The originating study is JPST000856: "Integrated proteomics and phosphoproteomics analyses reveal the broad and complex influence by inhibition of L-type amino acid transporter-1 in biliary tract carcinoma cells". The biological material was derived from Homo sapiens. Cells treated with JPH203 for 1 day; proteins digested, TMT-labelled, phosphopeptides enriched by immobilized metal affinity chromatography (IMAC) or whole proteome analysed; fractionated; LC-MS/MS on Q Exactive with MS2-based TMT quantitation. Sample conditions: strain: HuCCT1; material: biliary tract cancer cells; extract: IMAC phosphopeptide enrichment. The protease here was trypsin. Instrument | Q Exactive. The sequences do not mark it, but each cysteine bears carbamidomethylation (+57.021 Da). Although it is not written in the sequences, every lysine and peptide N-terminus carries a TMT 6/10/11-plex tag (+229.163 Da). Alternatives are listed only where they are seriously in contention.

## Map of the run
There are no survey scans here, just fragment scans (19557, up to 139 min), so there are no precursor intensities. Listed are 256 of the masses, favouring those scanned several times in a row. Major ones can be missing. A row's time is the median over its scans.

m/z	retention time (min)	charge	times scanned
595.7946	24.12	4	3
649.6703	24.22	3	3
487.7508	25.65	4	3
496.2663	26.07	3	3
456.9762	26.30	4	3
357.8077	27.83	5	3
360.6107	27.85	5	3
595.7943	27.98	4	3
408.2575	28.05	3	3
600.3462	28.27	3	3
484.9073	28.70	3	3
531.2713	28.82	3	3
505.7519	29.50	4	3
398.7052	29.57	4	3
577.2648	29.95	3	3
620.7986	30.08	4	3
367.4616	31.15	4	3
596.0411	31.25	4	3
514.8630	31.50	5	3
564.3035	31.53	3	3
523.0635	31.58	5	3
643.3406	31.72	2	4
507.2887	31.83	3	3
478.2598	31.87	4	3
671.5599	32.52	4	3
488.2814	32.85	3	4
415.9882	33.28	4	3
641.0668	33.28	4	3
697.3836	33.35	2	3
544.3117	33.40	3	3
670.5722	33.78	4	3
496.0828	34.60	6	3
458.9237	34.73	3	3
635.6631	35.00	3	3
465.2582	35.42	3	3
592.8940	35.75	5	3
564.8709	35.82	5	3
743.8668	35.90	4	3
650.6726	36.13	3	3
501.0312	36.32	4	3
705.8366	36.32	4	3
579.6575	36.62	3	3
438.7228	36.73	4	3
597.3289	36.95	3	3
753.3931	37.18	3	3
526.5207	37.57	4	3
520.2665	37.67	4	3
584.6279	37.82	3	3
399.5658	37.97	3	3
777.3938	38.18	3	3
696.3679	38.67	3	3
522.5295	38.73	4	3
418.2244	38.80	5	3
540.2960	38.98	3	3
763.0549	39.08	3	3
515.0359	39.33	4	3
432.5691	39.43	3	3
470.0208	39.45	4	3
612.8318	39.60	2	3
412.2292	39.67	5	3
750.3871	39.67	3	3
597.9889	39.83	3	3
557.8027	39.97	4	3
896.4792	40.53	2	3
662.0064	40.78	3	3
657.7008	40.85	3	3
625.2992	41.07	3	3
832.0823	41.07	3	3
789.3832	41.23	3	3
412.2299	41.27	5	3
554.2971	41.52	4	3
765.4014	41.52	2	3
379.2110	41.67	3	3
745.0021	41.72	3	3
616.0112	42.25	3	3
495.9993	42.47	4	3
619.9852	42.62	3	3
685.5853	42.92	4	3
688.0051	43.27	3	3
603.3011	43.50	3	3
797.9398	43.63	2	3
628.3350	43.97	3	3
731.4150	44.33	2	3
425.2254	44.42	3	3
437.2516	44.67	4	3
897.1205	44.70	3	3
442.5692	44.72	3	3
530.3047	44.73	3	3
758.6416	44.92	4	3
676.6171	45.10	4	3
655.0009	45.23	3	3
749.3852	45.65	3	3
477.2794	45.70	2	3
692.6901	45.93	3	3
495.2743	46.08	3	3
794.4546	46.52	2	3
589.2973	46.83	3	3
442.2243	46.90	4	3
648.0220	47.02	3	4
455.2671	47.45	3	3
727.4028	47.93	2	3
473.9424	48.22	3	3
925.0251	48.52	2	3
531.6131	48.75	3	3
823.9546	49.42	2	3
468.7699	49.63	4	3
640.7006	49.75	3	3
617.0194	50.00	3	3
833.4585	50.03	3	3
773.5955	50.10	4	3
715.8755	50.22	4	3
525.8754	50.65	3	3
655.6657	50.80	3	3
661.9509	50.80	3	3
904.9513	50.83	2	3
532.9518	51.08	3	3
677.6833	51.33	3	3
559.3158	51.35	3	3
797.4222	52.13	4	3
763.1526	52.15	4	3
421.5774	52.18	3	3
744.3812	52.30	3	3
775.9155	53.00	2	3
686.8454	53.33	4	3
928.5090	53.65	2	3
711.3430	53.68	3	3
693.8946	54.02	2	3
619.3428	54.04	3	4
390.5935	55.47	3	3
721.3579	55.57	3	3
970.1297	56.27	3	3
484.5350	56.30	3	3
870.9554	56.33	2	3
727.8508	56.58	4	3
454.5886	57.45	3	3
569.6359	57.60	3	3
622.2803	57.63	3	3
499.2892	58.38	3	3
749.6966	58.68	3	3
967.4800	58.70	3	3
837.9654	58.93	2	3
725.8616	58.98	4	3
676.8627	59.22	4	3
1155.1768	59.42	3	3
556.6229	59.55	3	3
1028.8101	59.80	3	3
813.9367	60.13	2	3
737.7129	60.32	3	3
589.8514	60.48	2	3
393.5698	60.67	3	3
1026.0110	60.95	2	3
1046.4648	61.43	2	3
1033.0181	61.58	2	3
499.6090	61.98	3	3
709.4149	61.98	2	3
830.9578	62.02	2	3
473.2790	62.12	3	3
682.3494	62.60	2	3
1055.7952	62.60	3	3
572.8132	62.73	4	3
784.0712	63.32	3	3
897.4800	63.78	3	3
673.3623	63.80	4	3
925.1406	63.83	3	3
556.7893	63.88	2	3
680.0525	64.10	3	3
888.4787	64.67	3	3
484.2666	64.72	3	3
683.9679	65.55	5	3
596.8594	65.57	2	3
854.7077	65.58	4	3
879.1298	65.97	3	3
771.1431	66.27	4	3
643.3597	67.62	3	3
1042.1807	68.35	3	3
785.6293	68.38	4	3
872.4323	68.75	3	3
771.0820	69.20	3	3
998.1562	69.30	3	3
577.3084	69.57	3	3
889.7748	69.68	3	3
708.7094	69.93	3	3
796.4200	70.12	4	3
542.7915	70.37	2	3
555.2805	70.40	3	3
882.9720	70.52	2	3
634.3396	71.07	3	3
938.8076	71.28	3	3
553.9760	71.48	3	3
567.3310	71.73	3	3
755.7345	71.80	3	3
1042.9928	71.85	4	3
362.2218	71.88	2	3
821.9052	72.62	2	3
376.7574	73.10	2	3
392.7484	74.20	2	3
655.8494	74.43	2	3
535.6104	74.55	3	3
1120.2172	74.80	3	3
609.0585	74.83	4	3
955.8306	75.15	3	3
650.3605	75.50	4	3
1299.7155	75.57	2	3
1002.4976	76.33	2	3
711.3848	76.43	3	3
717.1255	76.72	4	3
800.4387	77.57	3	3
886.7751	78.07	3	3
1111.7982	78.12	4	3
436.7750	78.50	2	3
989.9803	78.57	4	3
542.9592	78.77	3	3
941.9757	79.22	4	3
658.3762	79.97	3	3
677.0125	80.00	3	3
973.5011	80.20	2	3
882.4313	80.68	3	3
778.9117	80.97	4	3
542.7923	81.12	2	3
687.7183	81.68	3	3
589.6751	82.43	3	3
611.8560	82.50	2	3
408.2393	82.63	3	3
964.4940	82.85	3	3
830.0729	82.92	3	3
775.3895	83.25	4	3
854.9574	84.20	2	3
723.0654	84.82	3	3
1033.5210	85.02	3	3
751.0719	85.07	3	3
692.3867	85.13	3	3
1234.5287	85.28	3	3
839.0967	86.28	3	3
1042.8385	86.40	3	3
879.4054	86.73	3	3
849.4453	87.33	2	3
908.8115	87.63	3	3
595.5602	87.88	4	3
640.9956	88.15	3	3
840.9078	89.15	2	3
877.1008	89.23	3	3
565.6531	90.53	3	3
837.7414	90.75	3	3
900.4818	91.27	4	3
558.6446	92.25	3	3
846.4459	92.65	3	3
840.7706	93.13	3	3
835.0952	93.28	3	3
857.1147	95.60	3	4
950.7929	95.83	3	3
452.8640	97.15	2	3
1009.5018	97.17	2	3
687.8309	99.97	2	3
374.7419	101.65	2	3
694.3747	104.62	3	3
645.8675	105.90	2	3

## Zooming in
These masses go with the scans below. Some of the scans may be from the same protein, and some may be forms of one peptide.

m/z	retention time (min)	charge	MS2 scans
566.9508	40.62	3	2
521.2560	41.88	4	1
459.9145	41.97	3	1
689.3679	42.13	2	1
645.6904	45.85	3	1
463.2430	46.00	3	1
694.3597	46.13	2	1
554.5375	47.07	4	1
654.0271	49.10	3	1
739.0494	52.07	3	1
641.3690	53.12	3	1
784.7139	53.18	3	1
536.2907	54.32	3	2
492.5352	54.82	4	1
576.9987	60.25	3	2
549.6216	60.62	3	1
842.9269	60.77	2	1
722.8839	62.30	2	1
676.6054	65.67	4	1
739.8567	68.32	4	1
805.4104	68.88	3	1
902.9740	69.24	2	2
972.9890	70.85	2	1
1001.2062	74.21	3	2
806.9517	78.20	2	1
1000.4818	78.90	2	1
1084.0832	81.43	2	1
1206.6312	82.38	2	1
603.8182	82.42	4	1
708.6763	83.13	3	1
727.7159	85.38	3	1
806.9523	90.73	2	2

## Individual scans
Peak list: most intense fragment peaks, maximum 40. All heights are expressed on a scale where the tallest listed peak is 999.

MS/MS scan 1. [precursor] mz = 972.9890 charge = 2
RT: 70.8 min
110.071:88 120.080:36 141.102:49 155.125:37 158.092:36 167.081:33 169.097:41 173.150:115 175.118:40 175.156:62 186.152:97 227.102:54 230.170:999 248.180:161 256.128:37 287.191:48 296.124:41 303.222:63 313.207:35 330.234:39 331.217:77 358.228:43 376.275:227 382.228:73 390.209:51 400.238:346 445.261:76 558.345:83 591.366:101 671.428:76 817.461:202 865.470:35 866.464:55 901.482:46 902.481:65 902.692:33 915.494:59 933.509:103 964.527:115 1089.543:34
Peaks accounted for: 120.080 F immonium, 230.170 cleaved tag, 256.128 int PAS, 303.222 a1, 331.217 b1, 376.275 y1, 400.238 b2-H3PO4, 591.366 y3, 817.461 y5, 964.527 y6
Assignment: TS[+79.9663]PASLDFPESQK, probability 90%; else TSPAS[+79.9663]LDFPESQK, probability 10%
The doubt is over which residue is modified.
From: Chromosome alignment-maintaining phosphoprotein 1 (CHAMP1, Q96JM3)

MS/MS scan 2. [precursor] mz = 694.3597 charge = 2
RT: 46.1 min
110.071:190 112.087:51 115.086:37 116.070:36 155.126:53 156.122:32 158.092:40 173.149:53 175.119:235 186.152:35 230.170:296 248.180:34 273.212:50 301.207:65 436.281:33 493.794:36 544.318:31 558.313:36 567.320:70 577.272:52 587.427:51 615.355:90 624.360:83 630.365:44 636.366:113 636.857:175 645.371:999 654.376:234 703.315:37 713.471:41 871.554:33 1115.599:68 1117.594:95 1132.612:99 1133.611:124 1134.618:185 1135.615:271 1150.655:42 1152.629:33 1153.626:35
Peaks accounted for: 112.087 R-NH3 immonium, 158.092 y1-NH3, 175.119 y1, 230.170 cleaved tag, 493.794 b5-H3PO4++, 558.313 b6-H3PO4++, 577.272 y4, 587.427 b1, 645.371 parent-H3PO4++, 703.315 y6-H3PO4, 713.471 b3-H3PO4
Assignment: KGS[+79.9663]WSER, probability 98%
From: Dedicator of cytokinesis protein 7 (DOCK7, Q96N67)

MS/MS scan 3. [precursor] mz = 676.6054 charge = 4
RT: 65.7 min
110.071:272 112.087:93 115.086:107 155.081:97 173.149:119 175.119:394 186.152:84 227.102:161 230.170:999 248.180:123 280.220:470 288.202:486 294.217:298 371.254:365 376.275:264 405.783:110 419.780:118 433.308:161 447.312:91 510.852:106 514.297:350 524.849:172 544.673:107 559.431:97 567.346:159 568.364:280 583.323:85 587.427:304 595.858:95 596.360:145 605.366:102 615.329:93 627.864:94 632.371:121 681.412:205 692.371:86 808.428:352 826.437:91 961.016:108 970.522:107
Peaks accounted for: 112.087 R-NH3 immonium, 155.081 int PG, 175.119 y1, 227.102 int PE, 230.170 cleaved tag, 288.202 y2, 294.217 b1++, 371.254 b3++, 419.780 b4++, 514.297 y4, 524.849 b6++, 559.431 a1, 568.364 b7++, 583.323 y5-H3PO4, 587.427 b1, 681.412 b9++, 808.428 y8-H3PO4
Assignment: KPGPPLSPEIRS[+79.9663]PAGS[+79.9663]PELR, probability 98%
From: Chromosome alignment-maintaining phosphoprotein 1 (CHAMP1, Q96JM3)

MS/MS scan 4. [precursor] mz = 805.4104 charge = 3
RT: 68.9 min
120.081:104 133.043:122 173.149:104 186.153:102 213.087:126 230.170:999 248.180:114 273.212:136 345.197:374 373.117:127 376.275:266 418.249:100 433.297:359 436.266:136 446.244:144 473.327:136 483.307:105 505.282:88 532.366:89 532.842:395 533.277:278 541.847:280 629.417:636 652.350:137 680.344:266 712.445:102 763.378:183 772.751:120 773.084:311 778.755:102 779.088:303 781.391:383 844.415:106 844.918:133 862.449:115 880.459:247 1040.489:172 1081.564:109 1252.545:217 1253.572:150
Peaks accounted for: 120.081 F immonium, 133.043 C(cam) immonium, 213.087 int PD, 230.170 cleaved tag, 345.197 b1, 373.117 int CPD, 376.275 y1, 418.249 a2, 433.297 y2, 446.244 b2, 483.307 y7-H3PO4++, 505.282 a3, 532.366 y3, 532.842 y8-H3PO4++, 533.277 b3, 629.417 y4, 652.350 a4, 680.344 b4, 763.378 b5-H2O, 772.751 parent-H3PO4+++, 773.084 parent-H3PO4+++ M+1, 781.391 b5, 844.415 b13-H3PO4++, 844.918 b13-H3PO4++ M+1, 862.449 b6-H2O, 880.459 b6, 1040.489 b7
Assignment: DTSFTVCPDVPRT[+79.9663]PVGK, probability 99%
From: M-phase inducer phosphatase 3 (CDC25C, P30307)

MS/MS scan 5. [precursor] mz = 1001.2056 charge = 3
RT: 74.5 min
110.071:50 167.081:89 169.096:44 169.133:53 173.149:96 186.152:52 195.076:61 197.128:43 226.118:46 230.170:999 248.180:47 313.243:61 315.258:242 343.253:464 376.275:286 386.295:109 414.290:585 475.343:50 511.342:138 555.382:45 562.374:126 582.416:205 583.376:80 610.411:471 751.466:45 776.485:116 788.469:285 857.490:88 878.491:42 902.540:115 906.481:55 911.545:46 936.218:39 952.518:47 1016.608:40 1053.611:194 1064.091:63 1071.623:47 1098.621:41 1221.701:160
Peaks accounted for: 169.096 int AP, 169.133 int PV-CO, 197.128 int PV, 226.118 int PQ, 230.170 cleaved tag, 315.258 a1, 343.253 b1, 376.275 y1, 386.295 a2, 414.290 b2, 475.343 y2, 511.342 b3, 562.374 y3, 582.416 a4, 583.376 int PQK, 610.411 b4, 751.466 int PQKPA, 776.485 b6-H3PO4, 788.469 y5, 857.490 y6-H3PO4, 902.540 y13-H3PO4++, 1053.611 y8-H3PO4, 1221.701 y10-H3PO4
Assignment: LAPVPS[+79.9663]PEPQKPAPVS[+79.9663]PESVK, probability 99%
From: Chromosome alignment-maintaining phosphoprotein 1 (CHAMP1, Q96JM3)

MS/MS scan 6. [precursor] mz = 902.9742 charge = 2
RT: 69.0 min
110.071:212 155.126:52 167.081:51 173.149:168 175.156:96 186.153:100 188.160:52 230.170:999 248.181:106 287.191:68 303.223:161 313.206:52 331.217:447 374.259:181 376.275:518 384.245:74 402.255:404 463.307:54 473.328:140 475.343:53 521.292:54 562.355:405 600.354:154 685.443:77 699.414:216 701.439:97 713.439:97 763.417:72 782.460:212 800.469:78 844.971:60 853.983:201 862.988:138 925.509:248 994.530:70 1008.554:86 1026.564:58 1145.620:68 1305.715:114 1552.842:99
Peaks accounted for: 110.071 H immonium, 230.170 cleaved tag, 303.223 a1, 331.217 b1, 374.259 a2, 376.275 y1, 384.245 b2-H2O, 402.255 b2, 562.355 y2, 600.354 b4, 685.443 a5, 699.414 y3, 713.439 b5, 782.460 b6-H3PO4, 853.983 parent-H3PO4++, 925.509 y5, 994.530 y6-H3PO4, 1008.554 b8-H3PO4, 1145.620 b9-H3PO4, 1305.715 y9-H3PO4
Assignment: TAPTLS[+79.9663]PEHWK, probability 99%
From: Chromosome alignment-maintaining phosphoprotein 1 (CHAMP1, Q96JM3)

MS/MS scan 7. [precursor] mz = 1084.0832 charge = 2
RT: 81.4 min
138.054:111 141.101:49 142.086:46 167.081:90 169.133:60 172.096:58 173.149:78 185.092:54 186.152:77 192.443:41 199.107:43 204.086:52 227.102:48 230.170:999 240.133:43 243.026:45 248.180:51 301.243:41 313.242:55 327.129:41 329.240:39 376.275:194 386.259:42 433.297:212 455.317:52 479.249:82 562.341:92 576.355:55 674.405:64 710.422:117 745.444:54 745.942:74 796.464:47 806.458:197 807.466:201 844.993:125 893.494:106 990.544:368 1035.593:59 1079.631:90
Peaks accounted for: no ion series assigned
Assignment: none found

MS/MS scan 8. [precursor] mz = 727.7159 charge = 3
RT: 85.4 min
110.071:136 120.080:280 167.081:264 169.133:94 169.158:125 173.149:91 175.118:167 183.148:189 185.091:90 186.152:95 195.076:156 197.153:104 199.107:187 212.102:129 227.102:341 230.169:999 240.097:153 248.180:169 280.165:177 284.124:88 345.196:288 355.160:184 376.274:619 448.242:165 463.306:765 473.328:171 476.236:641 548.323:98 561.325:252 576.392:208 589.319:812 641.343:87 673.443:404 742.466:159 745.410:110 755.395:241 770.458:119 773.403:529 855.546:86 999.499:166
Peaks accounted for: 167.081 int PS-H2O, 185.091 int PS, 199.107 int PE-CO, 227.102 int PE, 230.169 cleaved tag, 345.196 b1, 355.160 int PEQ, 376.274 y1, 448.242 a2, 463.306 y2, 476.236 b2, 561.325 a3, 576.392 y3, 589.319 b3, 673.443 y4, 742.466 y5-H3PO4, 745.410 a5, 755.395 b5-H2O, 773.403 b5, 855.546 y6-H3PO4, 999.499 b7
Assignment: DMLPSPEQTLS[+79.9663]PLSK, probability 98%
From: Cordon-bleu protein-like 1 (COBLL1, Q53SF7)

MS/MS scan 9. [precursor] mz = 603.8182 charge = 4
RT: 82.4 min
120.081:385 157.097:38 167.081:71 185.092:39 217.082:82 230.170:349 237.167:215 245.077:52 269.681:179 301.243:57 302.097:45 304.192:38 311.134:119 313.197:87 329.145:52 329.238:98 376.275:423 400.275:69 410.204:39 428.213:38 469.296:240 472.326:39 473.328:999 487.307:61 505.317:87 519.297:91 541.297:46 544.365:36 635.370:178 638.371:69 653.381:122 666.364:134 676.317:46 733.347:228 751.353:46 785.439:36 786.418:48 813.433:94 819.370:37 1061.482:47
Peaks accounted for: 120.081 F immonium, 157.097 int GV, 167.081 int PS-H2O, 185.092 int PS, 217.082 int TD, 230.170 cleaved tag, 237.167 y2++, 245.077 int DE, 301.243 a1, 302.097 int DEG, 329.145 int SPSG, 329.238 b1, 376.275 y1, 400.275 b2, 428.213 int PSGSV, 469.296 b3-H3PO4, 473.328 y2, 541.297 int PSGSVL, 653.381 b5-H3PO4, 733.347 b5-H2O, 751.353 b5, 1061.482 b9-H2O
Assignment: VAS[+79.9663]PSPSGSVLFTDEGVPK, probability 65%; else VASPS[+79.9663]PSGSVLFTDEGVPK, probability 25%
The doubt is over which residue is modified.
From: Isoform 2 of NADH dehydrogenase [ubiquinone] flavoprotein 3, mitochondrial (NDUFV3, P56181-2)

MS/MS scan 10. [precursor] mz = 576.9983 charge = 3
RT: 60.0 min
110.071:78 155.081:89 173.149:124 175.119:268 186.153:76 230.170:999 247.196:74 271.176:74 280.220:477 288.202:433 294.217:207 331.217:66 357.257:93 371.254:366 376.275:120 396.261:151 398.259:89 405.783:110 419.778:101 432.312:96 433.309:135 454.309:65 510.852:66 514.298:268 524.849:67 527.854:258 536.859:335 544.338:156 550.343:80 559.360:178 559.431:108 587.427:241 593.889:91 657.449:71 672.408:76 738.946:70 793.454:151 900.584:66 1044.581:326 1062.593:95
Compared with scan 3, the neutral mass is about 974.42 Da lighter. Recurring here: scan 3's b1, b1++, b3++, b4++, b6++, y1, y2 and y4.
Peaks accounted for: 155.081 int PG, 175.119 y1, 230.170 cleaved tag, 271.176 y2-NH3, 288.202 y2, 294.217 b1++, 371.254 b3++, 419.778 b4++, 514.298 y4, 524.849 b6++, 544.338 parent-H3PO4+++, 559.360 b7-H3PO4++, 559.431 a1, 587.427 b1, 672.408 b9-H3PO4++, 793.454 y7-H3PO4, 1044.581 y10-H3PO4
Assignment: KPGPPLS[+79.9663]PEIR, probability 99%
From: Chromosome alignment-maintaining phosphoprotein 1 (CHAMP1, Q96JM3)

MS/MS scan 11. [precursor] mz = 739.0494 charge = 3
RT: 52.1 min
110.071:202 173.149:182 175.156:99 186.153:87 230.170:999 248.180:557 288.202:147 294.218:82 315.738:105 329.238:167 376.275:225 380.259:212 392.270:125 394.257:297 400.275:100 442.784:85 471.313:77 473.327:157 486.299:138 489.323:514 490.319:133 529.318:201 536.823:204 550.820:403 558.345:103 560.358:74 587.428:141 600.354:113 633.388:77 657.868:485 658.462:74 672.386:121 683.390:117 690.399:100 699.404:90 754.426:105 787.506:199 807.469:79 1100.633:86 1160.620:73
Peaks accounted for: 230.170 cleaved tag, 294.218 b1++, 376.275 y1, 394.257 b3++, 442.784 b4++, 471.313 y2-H2O, 486.299 b5++, 489.323 y2, 550.820 b6++, 558.345 y3-H3PO4, 587.428 b1, 600.354 b7++, 657.868 b8++, 658.462 b2, 672.386 y4-H3PO4, 787.506 b3, 1100.633 b6
Assignment: KAEPSEVDMNS[+79.9663]P[+15.9949]K, probability 75%; else KAEPSEVDM[+15.9949]NS[+79.9663]PK, probability 20%
The doubt is over which residue is modified.
From: Nucleolar RNA helicase 2 (DDX21, Q9NR30)

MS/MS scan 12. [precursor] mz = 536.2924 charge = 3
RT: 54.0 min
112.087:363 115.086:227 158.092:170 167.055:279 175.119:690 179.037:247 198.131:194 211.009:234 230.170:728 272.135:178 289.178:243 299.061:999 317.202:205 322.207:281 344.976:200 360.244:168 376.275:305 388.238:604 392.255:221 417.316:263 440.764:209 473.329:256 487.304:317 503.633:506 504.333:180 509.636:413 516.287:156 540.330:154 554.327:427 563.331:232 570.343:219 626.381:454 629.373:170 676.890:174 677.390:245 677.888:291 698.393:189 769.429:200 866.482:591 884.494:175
Peaks accounted for: 112.087 R-NH3 immonium, 158.092 y1-NH3, 175.119 y1, 230.170 cleaved tag, 272.135 y2-NH3, 317.202 b1, 322.207 b4++, 360.244 a2, 388.238 b2, 440.764 b7-H3PO4++, 487.304 b3, 503.633 parent-H3PO4+++, 516.287 y4, 554.327 b9-H3PO4++, 626.381 b4-NH3, 629.373 y5, 698.393 y6-H3PO4, 769.429 y7-H3PO4, 866.482 y8-H3PO4
Assignment: SAVRPAS[+79.9663]LNLNR, probability 99%
From: Dedicator of cytokinesis protein 7 (DOCK7, Q96N67)

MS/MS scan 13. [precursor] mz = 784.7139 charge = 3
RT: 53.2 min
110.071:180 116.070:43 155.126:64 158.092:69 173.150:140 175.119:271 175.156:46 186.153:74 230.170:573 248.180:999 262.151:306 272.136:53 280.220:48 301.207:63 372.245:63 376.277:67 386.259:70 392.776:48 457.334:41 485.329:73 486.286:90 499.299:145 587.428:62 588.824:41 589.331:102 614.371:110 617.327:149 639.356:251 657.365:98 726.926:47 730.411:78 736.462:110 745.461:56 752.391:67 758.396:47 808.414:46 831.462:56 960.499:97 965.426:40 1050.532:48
Peaks accounted for: 158.092 y1-NH3, 175.119 y1, 230.170 cleaved tag, 262.151 y2, 372.245 b3-H3PO4++, 587.428 b1, 588.824 b7-H3PO4++, 965.426 y9
Assignment: KSS[+79.9663]VCSSLNSVNSSDSR, probability 50%; else KS[+79.9663]SVCSSLNSVNSSDSR, probability 25%; else KSSVCSS[+79.9663]LNSVNSSDSR, probability 5%; else KSSVCS[+79.9663]SLNSVNSSDSR, probability 5%
The doubt is over which residue is modified.
From: Protein MTSS 1 (MTSS1, O43312)

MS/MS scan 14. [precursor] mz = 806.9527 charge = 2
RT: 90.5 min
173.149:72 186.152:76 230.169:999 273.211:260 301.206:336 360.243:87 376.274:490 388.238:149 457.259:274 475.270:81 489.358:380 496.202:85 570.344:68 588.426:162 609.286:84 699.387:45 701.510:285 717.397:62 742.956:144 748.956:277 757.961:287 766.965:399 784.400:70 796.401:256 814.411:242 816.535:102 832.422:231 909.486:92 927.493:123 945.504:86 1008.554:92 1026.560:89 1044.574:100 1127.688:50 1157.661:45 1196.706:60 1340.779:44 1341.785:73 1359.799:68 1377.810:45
Peaks accounted for: 230.169 cleaved tag, 273.211 a1, 301.206 b1, 360.243 a2, 376.274 y1, 388.238 b2, 457.259 b3-H3PO4, 489.358 y2, 570.344 b4-H3PO4, 588.426 y3, 699.387 b5-H3PO4, 701.510 y4, 757.961 parent-H3PO4++, 814.411 b6-H3PO4, 816.535 y5, 927.493 b7-H3PO4, 1026.560 b8-H3PO4, 1127.688 y8-H3PO4
Assignment: ASS[+79.9663]LEDLVLK, probability 99%
From: Superkiller complex protein 2 (SKIC2, Q15477)

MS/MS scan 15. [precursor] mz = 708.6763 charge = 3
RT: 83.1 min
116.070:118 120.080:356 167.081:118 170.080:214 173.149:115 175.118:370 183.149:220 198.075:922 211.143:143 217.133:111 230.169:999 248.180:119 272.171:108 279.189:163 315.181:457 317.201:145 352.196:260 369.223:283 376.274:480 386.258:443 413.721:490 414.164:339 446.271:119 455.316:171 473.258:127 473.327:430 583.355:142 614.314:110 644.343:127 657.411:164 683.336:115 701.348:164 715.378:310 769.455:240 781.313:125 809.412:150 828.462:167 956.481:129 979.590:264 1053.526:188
Peaks accounted for: 120.080 F immonium, 175.118 y1, 230.169 cleaved tag, 315.181 b3++, 413.721 b5-H3PO4++, 446.271 y4, 809.412 y7, 956.481 y8, 1053.526 y9
Assignment: RQN[+0.9840]NT[+79.9663]FPFFSEGITR, probability 65%; else RQ[+0.9840]NNT[+79.9663]FPFFSEGITR, probability 10%
From: TBC1 domain family member 2A (TBC1D2, Q9BYX2), if the peptide is right

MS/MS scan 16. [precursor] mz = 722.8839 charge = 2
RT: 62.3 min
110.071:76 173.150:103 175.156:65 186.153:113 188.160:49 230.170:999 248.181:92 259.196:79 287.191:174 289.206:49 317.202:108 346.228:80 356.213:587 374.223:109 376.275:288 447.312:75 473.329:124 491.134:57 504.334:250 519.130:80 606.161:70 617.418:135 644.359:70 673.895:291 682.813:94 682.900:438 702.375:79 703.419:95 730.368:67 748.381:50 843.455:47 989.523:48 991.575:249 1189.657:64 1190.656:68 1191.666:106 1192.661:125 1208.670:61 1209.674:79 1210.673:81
Peaks accounted for: 230.170 cleaved tag, 259.196 a1, 287.191 b1, 356.213 b2-H3PO4, 376.275 y1, 447.312 y2, 504.334 y3, 617.418 y4, 673.895 parent-H3PO4++, 730.368 b6-H3PO4, 843.455 b7-H3PO4, 991.575 y8
Assignment: GS[+79.9663]PGGYLGAK, probability 99%
From: Glycylpeptide N-tetradecanoyltransferase 2 (NMT2, O60551)

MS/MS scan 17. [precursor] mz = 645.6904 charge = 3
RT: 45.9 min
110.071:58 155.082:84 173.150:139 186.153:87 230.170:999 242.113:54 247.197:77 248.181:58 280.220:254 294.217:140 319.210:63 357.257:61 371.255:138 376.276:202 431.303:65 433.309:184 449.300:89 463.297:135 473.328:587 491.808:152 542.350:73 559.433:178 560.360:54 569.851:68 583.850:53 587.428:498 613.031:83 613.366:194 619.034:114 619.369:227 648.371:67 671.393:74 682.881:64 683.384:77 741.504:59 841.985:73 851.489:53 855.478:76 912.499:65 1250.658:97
Peaks accounted for: 155.082 int PG, 230.170 cleaved tag, 242.113 int GPS, 294.217 b1++, 371.255 b3++, 376.276 y1, 463.297 b5++, 473.328 y2, 491.808 b6++, 542.350 y3-H3PO4, 559.433 a1, 583.850 b8++, 587.428 b1, 613.031 parent-H3PO4+++, 648.371 b9++, 671.393 y4-H3PO4, 682.881 b10-H3PO4++, 683.384 b10-H3PO4++ M+1, 741.504 b3, 855.478 y6-H3PO4, 912.499 y7-H3PO4, 1250.658 y11-H3PO4
Assignment: KPGPSGPSES[+79.9663]PK, probability 98%
From: Chromosome alignment-maintaining phosphoprotein 1 (CHAMP1, Q96JM3)

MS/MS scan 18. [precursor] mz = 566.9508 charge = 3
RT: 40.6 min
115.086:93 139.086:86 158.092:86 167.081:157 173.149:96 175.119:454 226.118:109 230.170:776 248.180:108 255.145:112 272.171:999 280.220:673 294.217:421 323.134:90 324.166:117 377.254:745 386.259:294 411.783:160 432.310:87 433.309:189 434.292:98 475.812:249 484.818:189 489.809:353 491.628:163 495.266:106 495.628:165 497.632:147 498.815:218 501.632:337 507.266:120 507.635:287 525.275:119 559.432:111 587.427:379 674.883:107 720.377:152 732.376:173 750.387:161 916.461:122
Peaks accounted for: 158.092 y1-NH3, 175.119 y1, 226.118 int PQ, 230.170 cleaved tag, 255.145 y2-NH3, 272.171 y2, 294.217 b1++, 377.254 b3-H3PO4++, 489.809 b5-H3PO4++, 525.275 y5-H3PO4, 559.432 a1, 587.427 b1, 750.387 y7-H3PO4
Assignment: KPS[+79.9663]PQPSS[+79.9663]PR, probability 85%; else KPS[+79.9663]PQPS[+79.9663]SPR, probability 10%
The doubt is over which residue is modified.
From: Cyclin-K (CCNK, O75909)

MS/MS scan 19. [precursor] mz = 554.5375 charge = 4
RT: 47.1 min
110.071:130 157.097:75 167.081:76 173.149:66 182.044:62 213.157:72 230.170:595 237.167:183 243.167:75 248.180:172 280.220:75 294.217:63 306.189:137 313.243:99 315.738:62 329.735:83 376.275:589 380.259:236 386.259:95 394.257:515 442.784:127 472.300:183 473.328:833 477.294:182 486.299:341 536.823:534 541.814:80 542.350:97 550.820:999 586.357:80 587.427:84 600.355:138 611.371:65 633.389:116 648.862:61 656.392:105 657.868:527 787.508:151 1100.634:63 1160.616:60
Peaks accounted for: 230.170 cleaved tag, 237.167 y2++, 294.217 b1++, 329.735 b2++, 376.275 y1, 394.257 b3++, 442.784 b4++, 473.328 y2, 477.294 b5-H2O++, 486.299 b5++, 541.814 b6-H2O++, 542.350 y3-H3PO4, 550.820 b6++, 587.427 b1, 600.355 b7++, 648.862 b8-H2O++, 656.392 y4-H3PO4, 657.868 b8++, 787.508 b3, 1100.634 b6
Assignment: KAEPSEVDM[+15.9949]NS[+79.9663]PK, probability 99%
From: Nucleolar RNA helicase 2 (DDX21, Q9NR30)

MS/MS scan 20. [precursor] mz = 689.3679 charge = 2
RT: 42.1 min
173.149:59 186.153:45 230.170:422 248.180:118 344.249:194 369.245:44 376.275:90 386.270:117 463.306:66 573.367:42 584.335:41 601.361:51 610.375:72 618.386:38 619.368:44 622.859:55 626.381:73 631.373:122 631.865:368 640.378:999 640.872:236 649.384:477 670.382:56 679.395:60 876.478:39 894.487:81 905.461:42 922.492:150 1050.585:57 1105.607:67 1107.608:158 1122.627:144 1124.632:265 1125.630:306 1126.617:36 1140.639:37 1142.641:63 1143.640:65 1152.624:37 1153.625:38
Peaks accounted for: 230.170 cleaved tag, 376.275 y1, 386.270 b1, 463.306 y2, 573.367 a3, 584.335 b3-NH3, 601.361 b3, 610.375 y3, 640.378 parent-H3PO4++, 670.382 b4-H3PO4, 679.395 y4-H3PO4, 894.487 y6-H3PO4
Assignment: RSQS[+79.9663]FSK, probability 99%
From: Cordon-bleu protein-like 1 (COBLL1, Q53SF7)

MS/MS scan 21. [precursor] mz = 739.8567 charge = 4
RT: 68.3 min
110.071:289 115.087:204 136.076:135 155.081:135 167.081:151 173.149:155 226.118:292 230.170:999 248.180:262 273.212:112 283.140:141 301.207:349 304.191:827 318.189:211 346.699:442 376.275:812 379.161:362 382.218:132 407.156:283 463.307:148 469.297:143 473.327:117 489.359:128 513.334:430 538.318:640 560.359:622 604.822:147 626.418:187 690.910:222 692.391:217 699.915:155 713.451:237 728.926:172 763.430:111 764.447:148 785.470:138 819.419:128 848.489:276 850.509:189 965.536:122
Peaks accounted for: 110.071 H immonium, 226.118 int PGA, 230.170 cleaved tag, 273.212 a1, 283.140 int QGP, 301.207 b1, 376.275 y1, 469.297 b3, 513.334 y2, 538.318 b4-H3PO4, 604.822 y8++, 626.418 y3, 692.391 b6-H3PO4, 713.451 y4, 763.430 b7-H3PO4, 819.419 y12++, 850.509 y5, 965.536 y6
Assignment: APAS[+79.9663]PGAGSDAQGPQFGWDHSLHK, probability 99%
From: DDB1- and CUL4-associated factor 12 (DCAF12, Q5T6F0)

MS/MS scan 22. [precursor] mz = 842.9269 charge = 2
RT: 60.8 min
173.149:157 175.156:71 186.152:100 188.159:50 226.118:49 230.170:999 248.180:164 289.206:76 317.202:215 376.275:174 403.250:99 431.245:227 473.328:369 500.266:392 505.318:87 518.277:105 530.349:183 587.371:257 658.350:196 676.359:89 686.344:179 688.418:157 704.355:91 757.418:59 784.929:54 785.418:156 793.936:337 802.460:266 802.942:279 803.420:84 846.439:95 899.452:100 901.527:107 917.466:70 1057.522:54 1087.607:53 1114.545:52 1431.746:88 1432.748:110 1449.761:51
Peaks accounted for: 230.170 cleaved tag, 289.206 a1, 317.202 b1, 376.275 y1, 403.250 a2, 431.245 b2, 473.328 y2, 500.266 b3-H3PO4, 530.349 y3, 587.371 y4, 686.344 b4-H3PO4, 688.418 y5, 785.418 b5-H3PO4, 793.936 parent-H3PO4++, 802.460 y6, 899.452 b6-H3PO4, 901.527 y7, 1057.522 b8-H3PO4, 1087.607 y8, 1114.545 b9-H3PO4
Assignment: SNS[+79.9663]WVNTGGPK, probability 99%
From: Dedicator of cytokinesis protein 7 (DOCK7, Q96N67)

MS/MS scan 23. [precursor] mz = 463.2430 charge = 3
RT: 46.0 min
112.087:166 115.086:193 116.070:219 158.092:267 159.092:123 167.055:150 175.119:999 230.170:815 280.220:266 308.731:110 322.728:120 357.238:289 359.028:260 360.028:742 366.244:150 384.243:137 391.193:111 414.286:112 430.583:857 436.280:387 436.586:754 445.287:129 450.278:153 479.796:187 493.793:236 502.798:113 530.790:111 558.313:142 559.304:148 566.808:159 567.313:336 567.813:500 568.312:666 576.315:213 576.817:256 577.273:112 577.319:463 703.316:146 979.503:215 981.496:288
Peaks accounted for: 112.087 R-NH3 immonium, 158.092 y1-NH3, 159.092 W immonium, 175.119 y1, 230.170 cleaved tag, 322.728 b2++, 357.238 b3-H3PO4++, 391.193 y3, 430.583 parent-H3PO4+++, 450.278 b4-H3PO4++, 493.793 b5-H3PO4++, 558.313 b6-H3PO4++, 577.273 y4, 703.316 y6-H3PO4, 979.503 b4-H2O
Assignment: KGS[+79.9663]WSER, probability 99%
From: Dedicator of cytokinesis protein 7 (DOCK7, Q96N67)

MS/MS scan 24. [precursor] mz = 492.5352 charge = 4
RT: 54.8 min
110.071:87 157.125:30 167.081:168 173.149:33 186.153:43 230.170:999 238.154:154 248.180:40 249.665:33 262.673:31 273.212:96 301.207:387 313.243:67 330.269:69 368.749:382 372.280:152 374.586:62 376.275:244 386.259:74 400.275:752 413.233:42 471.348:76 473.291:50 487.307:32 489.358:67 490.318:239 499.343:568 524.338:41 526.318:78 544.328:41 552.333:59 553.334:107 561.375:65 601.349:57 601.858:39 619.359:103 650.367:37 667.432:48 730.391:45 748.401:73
Peaks accounted for: 230.170 cleaved tag, 273.212 a1, 301.207 b1, 372.280 a2, 376.275 y1, 400.275 b2, 471.348 a3, 473.291 y2-NH3, 487.307 int KE, 490.318 y2, 499.343 b3, 544.328 y5-H2O++, 553.334 y5++, 561.375 b7-H3PO4++, 601.349 y3-H2O, 601.858 y6++, 619.359 y3, 667.432 b5-H3PO4, 730.391 y4-H2O, 748.401 y4
Assignment: AVVVS[+79.9663]PKEENK, probability 99%
From: Cyclin-K (CCNK, O75909)

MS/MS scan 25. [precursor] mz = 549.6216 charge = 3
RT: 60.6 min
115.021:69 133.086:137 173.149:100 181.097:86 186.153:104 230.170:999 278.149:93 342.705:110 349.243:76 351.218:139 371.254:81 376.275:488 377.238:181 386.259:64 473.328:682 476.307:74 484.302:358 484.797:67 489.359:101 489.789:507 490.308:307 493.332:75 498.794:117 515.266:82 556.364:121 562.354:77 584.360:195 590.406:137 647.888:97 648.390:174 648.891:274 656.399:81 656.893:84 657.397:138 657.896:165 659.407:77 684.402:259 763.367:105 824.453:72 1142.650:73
Peaks accounted for: 230.170 cleaved tag, 349.243 a1, 351.218 b4-H3PO4++, 376.275 y1, 377.238 b1, 473.328 y2, 476.307 b2, 556.364 y3-H3PO4
Assignment: FVS[+79.9663]RPPT[+79.9663]PK, probability 99%
From: Probable JmjC domain-containing histone demethylation protein 2C (JMJD1C, Q15652)

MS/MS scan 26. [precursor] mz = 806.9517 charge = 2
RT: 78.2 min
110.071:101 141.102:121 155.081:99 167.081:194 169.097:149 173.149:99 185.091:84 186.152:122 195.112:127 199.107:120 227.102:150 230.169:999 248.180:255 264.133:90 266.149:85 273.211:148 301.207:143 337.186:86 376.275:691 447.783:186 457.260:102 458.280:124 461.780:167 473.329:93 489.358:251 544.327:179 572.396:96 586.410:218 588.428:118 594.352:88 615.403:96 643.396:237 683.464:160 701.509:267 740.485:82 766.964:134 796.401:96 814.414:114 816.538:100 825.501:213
Same precursor as scan 14, but 12 min earlier. The peaks in common include that scan's b1, y1, y2, y3, y4 and y5.
Peaks accounted for: 230.169 cleaved tag, 273.211 a1, 301.207 b1, 376.275 y1, 457.260 b3-H3PO4, 489.358 y2, 588.428 y3, 701.509 y4, 814.414 b6-H3PO4, 816.538 y5
Assignment: ASS[+79.9663]LEDLVLK, probability 65%; else AS[+79.9663]SLEDLVLK, probability 30%
The doubt is over which residue is modified.
From: Superkiller complex protein 2 (SKIC2, Q15477)

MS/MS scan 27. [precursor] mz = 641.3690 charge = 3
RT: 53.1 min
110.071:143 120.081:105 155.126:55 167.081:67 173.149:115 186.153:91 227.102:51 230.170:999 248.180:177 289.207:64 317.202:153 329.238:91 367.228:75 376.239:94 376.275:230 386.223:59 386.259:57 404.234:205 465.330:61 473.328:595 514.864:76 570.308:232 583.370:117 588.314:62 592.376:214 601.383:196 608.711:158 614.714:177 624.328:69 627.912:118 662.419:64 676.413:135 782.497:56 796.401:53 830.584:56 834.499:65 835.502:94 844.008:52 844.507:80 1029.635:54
Peaks accounted for: 227.102 int PE, 230.170 cleaved tag, 289.207 a1, 317.202 b1, 376.239 a2, 376.275 y1, 386.223 b2-H2O, 404.234 b2, 465.330 y4++, 473.328 y2, 514.864 y5++, 570.308 b4-H3PO4, 608.711 parent-H3PO4+++, 627.912 y7++, 662.419 y8-H3PO4++, 782.497 int PEVVK, 796.401 b6-H3PO4, 830.584 y3
Assignment: SSPS[+79.9663]PEVVKPK, probability 98%
From: Probable JmjC domain-containing histone demethylation protein 2C (JMJD1C, Q15652)

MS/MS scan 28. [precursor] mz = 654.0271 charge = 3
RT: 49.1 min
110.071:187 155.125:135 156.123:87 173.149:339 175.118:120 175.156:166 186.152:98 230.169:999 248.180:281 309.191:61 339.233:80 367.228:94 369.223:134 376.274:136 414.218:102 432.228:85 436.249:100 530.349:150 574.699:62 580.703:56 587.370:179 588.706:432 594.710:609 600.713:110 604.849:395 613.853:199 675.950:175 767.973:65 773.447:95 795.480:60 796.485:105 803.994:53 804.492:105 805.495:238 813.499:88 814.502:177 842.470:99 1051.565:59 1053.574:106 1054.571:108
Peaks accounted for: no ion series assigned
Assignment: unassigned

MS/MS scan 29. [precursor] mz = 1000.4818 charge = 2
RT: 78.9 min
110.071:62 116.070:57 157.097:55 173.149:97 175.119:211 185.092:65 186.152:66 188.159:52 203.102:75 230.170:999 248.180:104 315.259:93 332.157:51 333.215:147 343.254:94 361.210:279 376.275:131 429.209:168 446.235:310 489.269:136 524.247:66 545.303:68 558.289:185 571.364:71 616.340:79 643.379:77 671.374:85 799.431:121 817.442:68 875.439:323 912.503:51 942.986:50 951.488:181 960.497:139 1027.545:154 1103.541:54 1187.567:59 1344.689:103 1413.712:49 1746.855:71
Peaks accounted for: 157.097 int PS-CO, 175.119 y1, 185.092 int PS, 230.170 cleaved tag, 332.157 y3-NH3, 333.215 a1, 361.210 b1, 429.209 y4-NH3, 446.235 y4, 489.269 b2, 545.303 y5, 558.289 b3-H3PO4, 616.340 y6, 671.374 b4-H3PO4, 799.431 b5-H3PO4, 875.439 y8, 951.488 parent-H3PO4++, 1027.545 b7-H3PO4, 1103.541 y10, 1187.567 b8-H3PO4, 1344.689 y12, 1413.712 y13-H3PO4
Assignment: MQS[+79.9663]LQLDCVAVPSSR, probability 99%
From: Receptor-interacting serine/threonine-protein kinase 1 (RIPK1, Q13546)

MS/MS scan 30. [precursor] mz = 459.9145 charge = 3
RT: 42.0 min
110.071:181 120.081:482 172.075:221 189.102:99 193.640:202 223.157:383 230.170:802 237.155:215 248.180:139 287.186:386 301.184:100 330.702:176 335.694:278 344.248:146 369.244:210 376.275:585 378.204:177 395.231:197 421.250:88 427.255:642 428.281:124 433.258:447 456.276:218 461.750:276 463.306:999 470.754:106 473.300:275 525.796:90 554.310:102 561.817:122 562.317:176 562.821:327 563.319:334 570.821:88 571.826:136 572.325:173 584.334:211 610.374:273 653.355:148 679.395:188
Same neutral mass as scan 20, at another charge and at about the same time. The peaks in common include scan 20's y1, y2 and y3.
Peaks accounted for: 120.081 F immonium, 193.640 b1++, 230.170 cleaved tag, 237.155 b2++, 301.184 b3++, 335.694 b4-H3PO4++, 376.275 y1, 427.255 parent-H3PO4+++, 456.276 b2-NH3, 463.306 y2, 473.300 b2, 584.334 b3-NH3, 610.374 y3, 679.395 y4-H3PO4
Assignment: RSQS[+79.9663]FSK, probability 98%
From: Cordon-bleu protein-like 1 (COBLL1, Q53SF7)

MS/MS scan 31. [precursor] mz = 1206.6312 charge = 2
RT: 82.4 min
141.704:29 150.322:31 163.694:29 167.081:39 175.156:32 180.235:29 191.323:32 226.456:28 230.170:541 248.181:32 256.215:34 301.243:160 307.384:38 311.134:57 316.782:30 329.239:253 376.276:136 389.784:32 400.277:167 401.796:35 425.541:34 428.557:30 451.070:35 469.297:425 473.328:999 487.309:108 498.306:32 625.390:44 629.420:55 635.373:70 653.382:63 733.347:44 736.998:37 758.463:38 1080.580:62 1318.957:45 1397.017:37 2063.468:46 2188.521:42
Peaks accounted for: 230.170 cleaved tag, 301.243 a1, 329.239 b1, 376.276 y1, 400.277 b2, 469.297 b3-H3PO4, 473.328 y2, 629.420 y4, 653.382 b5-H3PO4, 733.347 b5-H2O, 758.463 y5, 1080.580 b10-H3PO4
Assignment: VAS[+79.9663]PSPSGSVLFTDEGVPK, probability 75%; else VASPS[+79.9663]PSGSVLFTDEGVPK, probability 20%
The doubt is over which residue is modified.
From: Isoform 2 of NADH dehydrogenase [ubiquinone] flavoprotein 3, mitochondrial (NDUFV3, P56181-2)

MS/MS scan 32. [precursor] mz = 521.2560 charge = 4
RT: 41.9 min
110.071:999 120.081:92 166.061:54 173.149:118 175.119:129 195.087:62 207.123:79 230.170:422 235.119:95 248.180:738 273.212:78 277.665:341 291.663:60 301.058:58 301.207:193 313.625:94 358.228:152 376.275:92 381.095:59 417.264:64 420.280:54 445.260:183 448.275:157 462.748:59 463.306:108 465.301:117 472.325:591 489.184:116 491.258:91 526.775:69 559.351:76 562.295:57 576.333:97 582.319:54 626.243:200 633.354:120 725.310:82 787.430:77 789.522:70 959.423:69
Peaks accounted for: 110.071 H immonium, 120.081 F immonium, 175.119 y1, 195.087 int GH, 207.123 int PH-CO, 230.170 cleaved tag, 235.119 int PH, 273.212 a1, 301.207 b1, 313.625 y4++, 381.095 int HY[+79.9663], 420.280 a2, 448.275 b2, 462.748 b7++, 489.184 y3, 526.775 b8++, 562.295 b9++, 576.333 b3, 626.243 y4, 633.354 b4, 725.310 y5, 787.430 b6, 959.423 y7
Assignment: AFQGPGHQAPHVHY[+79.9663]AR, probability 99%
From: Receptor tyrosine-protein kinase erbB-3 (ERBB3, P21860)

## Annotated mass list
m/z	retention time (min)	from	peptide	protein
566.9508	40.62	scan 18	KPS[+79.9663]PQPSS[+79.9663]PR (site uncertain)	CCNK
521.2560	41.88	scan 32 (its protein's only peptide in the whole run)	AFQGPGHQAPHVHY[+79.9663]AR	ERBB3 (rests on one peptide)
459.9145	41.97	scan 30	RSQS[+79.9663]FSK	COBLL1
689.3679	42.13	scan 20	RSQS[+79.9663]FSK	COBLL1
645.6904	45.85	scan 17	KPGPSGPSES[+79.9663]PK	CHAMP1
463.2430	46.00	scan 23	KGS[+79.9663]WSER	DOCK7
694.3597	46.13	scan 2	KGS[+79.9663]WSER	DOCK7
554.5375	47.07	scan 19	KAEPSEVDM[+15.9949]NS[+79.9663]PK	DDX21
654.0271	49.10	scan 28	unknown	-
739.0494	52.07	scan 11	KAEPSEVDMNS[+79.9663]P[+15.9949]K (site uncertain)	DDX21
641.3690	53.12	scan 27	SSPS[+79.9663]PEVVKPK	JMJD1C
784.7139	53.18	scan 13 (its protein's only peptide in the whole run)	KSS[+79.9663]VCSSLNSVNSSDSR (site uncertain)	MTSS1 (rests on one peptide)
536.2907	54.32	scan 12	SAVRPAS[+79.9663]LNLNR	DOCK7
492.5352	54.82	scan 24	AVVVS[+79.9663]PKEENK	CCNK
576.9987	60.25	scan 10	KPGPPLS[+79.9663]PEIR	CHAMP1
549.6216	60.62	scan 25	FVS[+79.9663]RPPT[+79.9663]PK	JMJD1C
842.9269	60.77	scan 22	SNS[+79.9663]WVNTGGPK	DOCK7
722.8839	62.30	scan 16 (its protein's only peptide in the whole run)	GS[+79.9663]PGGYLGAK	NMT2 (rests on one peptide)
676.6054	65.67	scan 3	KPGPPLSPEIRS[+79.9663]PAGS[+79.9663]PELR	CHAMP1
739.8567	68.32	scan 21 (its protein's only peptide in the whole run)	APAS[+79.9663]PGAGSDAQGPQFGWDHSLHK	DCAF12 (rests on one peptide)
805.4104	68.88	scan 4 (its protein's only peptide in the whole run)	DTSFTVCPDVPRT[+79.9663]PVGK	CDC25C (rests on one peptide)
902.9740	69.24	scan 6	TAPTLS[+79.9663]PEHWK	CHAMP1
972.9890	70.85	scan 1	TS[+79.9663]PASLDFPESQK (site uncertain)	CHAMP1
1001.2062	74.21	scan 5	LAPVPS[+79.9663]PEPQKPAPVS[+79.9663]PESVK	CHAMP1
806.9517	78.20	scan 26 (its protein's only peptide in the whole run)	ASS[+79.9663]LEDLVLK (site uncertain)	SKIC2 (rests on one peptide)
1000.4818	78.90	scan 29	MQS[+79.9663]LQLDCVAVPSSR	RIPK1
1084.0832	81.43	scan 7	unknown	-
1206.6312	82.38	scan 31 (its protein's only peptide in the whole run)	VAS[+79.9663]PSPSGSVLFTDEGVPK (site uncertain)	NDUFV3 (rests on one peptide)
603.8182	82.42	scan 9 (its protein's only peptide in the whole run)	VAS[+79.9663]PSPSGSVLFTDEGVPK (site uncertain)	NDUFV3 (rests on one peptide)
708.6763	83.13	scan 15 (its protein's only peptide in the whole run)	RQN[+0.9840]NT[+79.9663]FPFFSEGITR (uncertain)	TBC1D2, if the peptide is right (rests on one peptide)
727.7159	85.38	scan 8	DMLPSPEQTLS[+79.9663]PLSK	COBLL1
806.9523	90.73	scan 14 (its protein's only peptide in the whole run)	ASS[+79.9663]LEDLVLK	SKIC2 (rests on one peptide)

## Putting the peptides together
- Scans 1, 3, 5, 6, 10 and 17: 6 peptides of Chromosome alignment-maintaining phosphoprotein 1 (CHAMP1, Q96JM3). These scans cover residues 199-219, 400-410, 421-440, 458-470 and 498-509 of its 812 residues.
- Scans 2, 12, 22 and 23: 3 peptides of Dedicator of cytokinesis protein 7 (DOCK7, Q96N67). These scans cover residues 430-436, 882-893 and 927-937 of its 2140 residues.
- Scans 8, 20 and 30: 2 peptides of Cordon-bleu protein-like 1 (COBLL1, Q53SF7). These scans cover residues 907-921 and 995-1001 of its 1128 residues.
- Scans 18 and 24: 2 peptides of Cyclin-K (CCNK, O75909). These scans cover residues 322-331 and 336-346 of its 580 residues.
- Scans 25 and 27: 2 peptides of Probable JmjC domain-containing histone demethylation protein 2C (JMJD1C, Q15652). These scans cover residues 499-507 and 638-648 of its 2540 residues.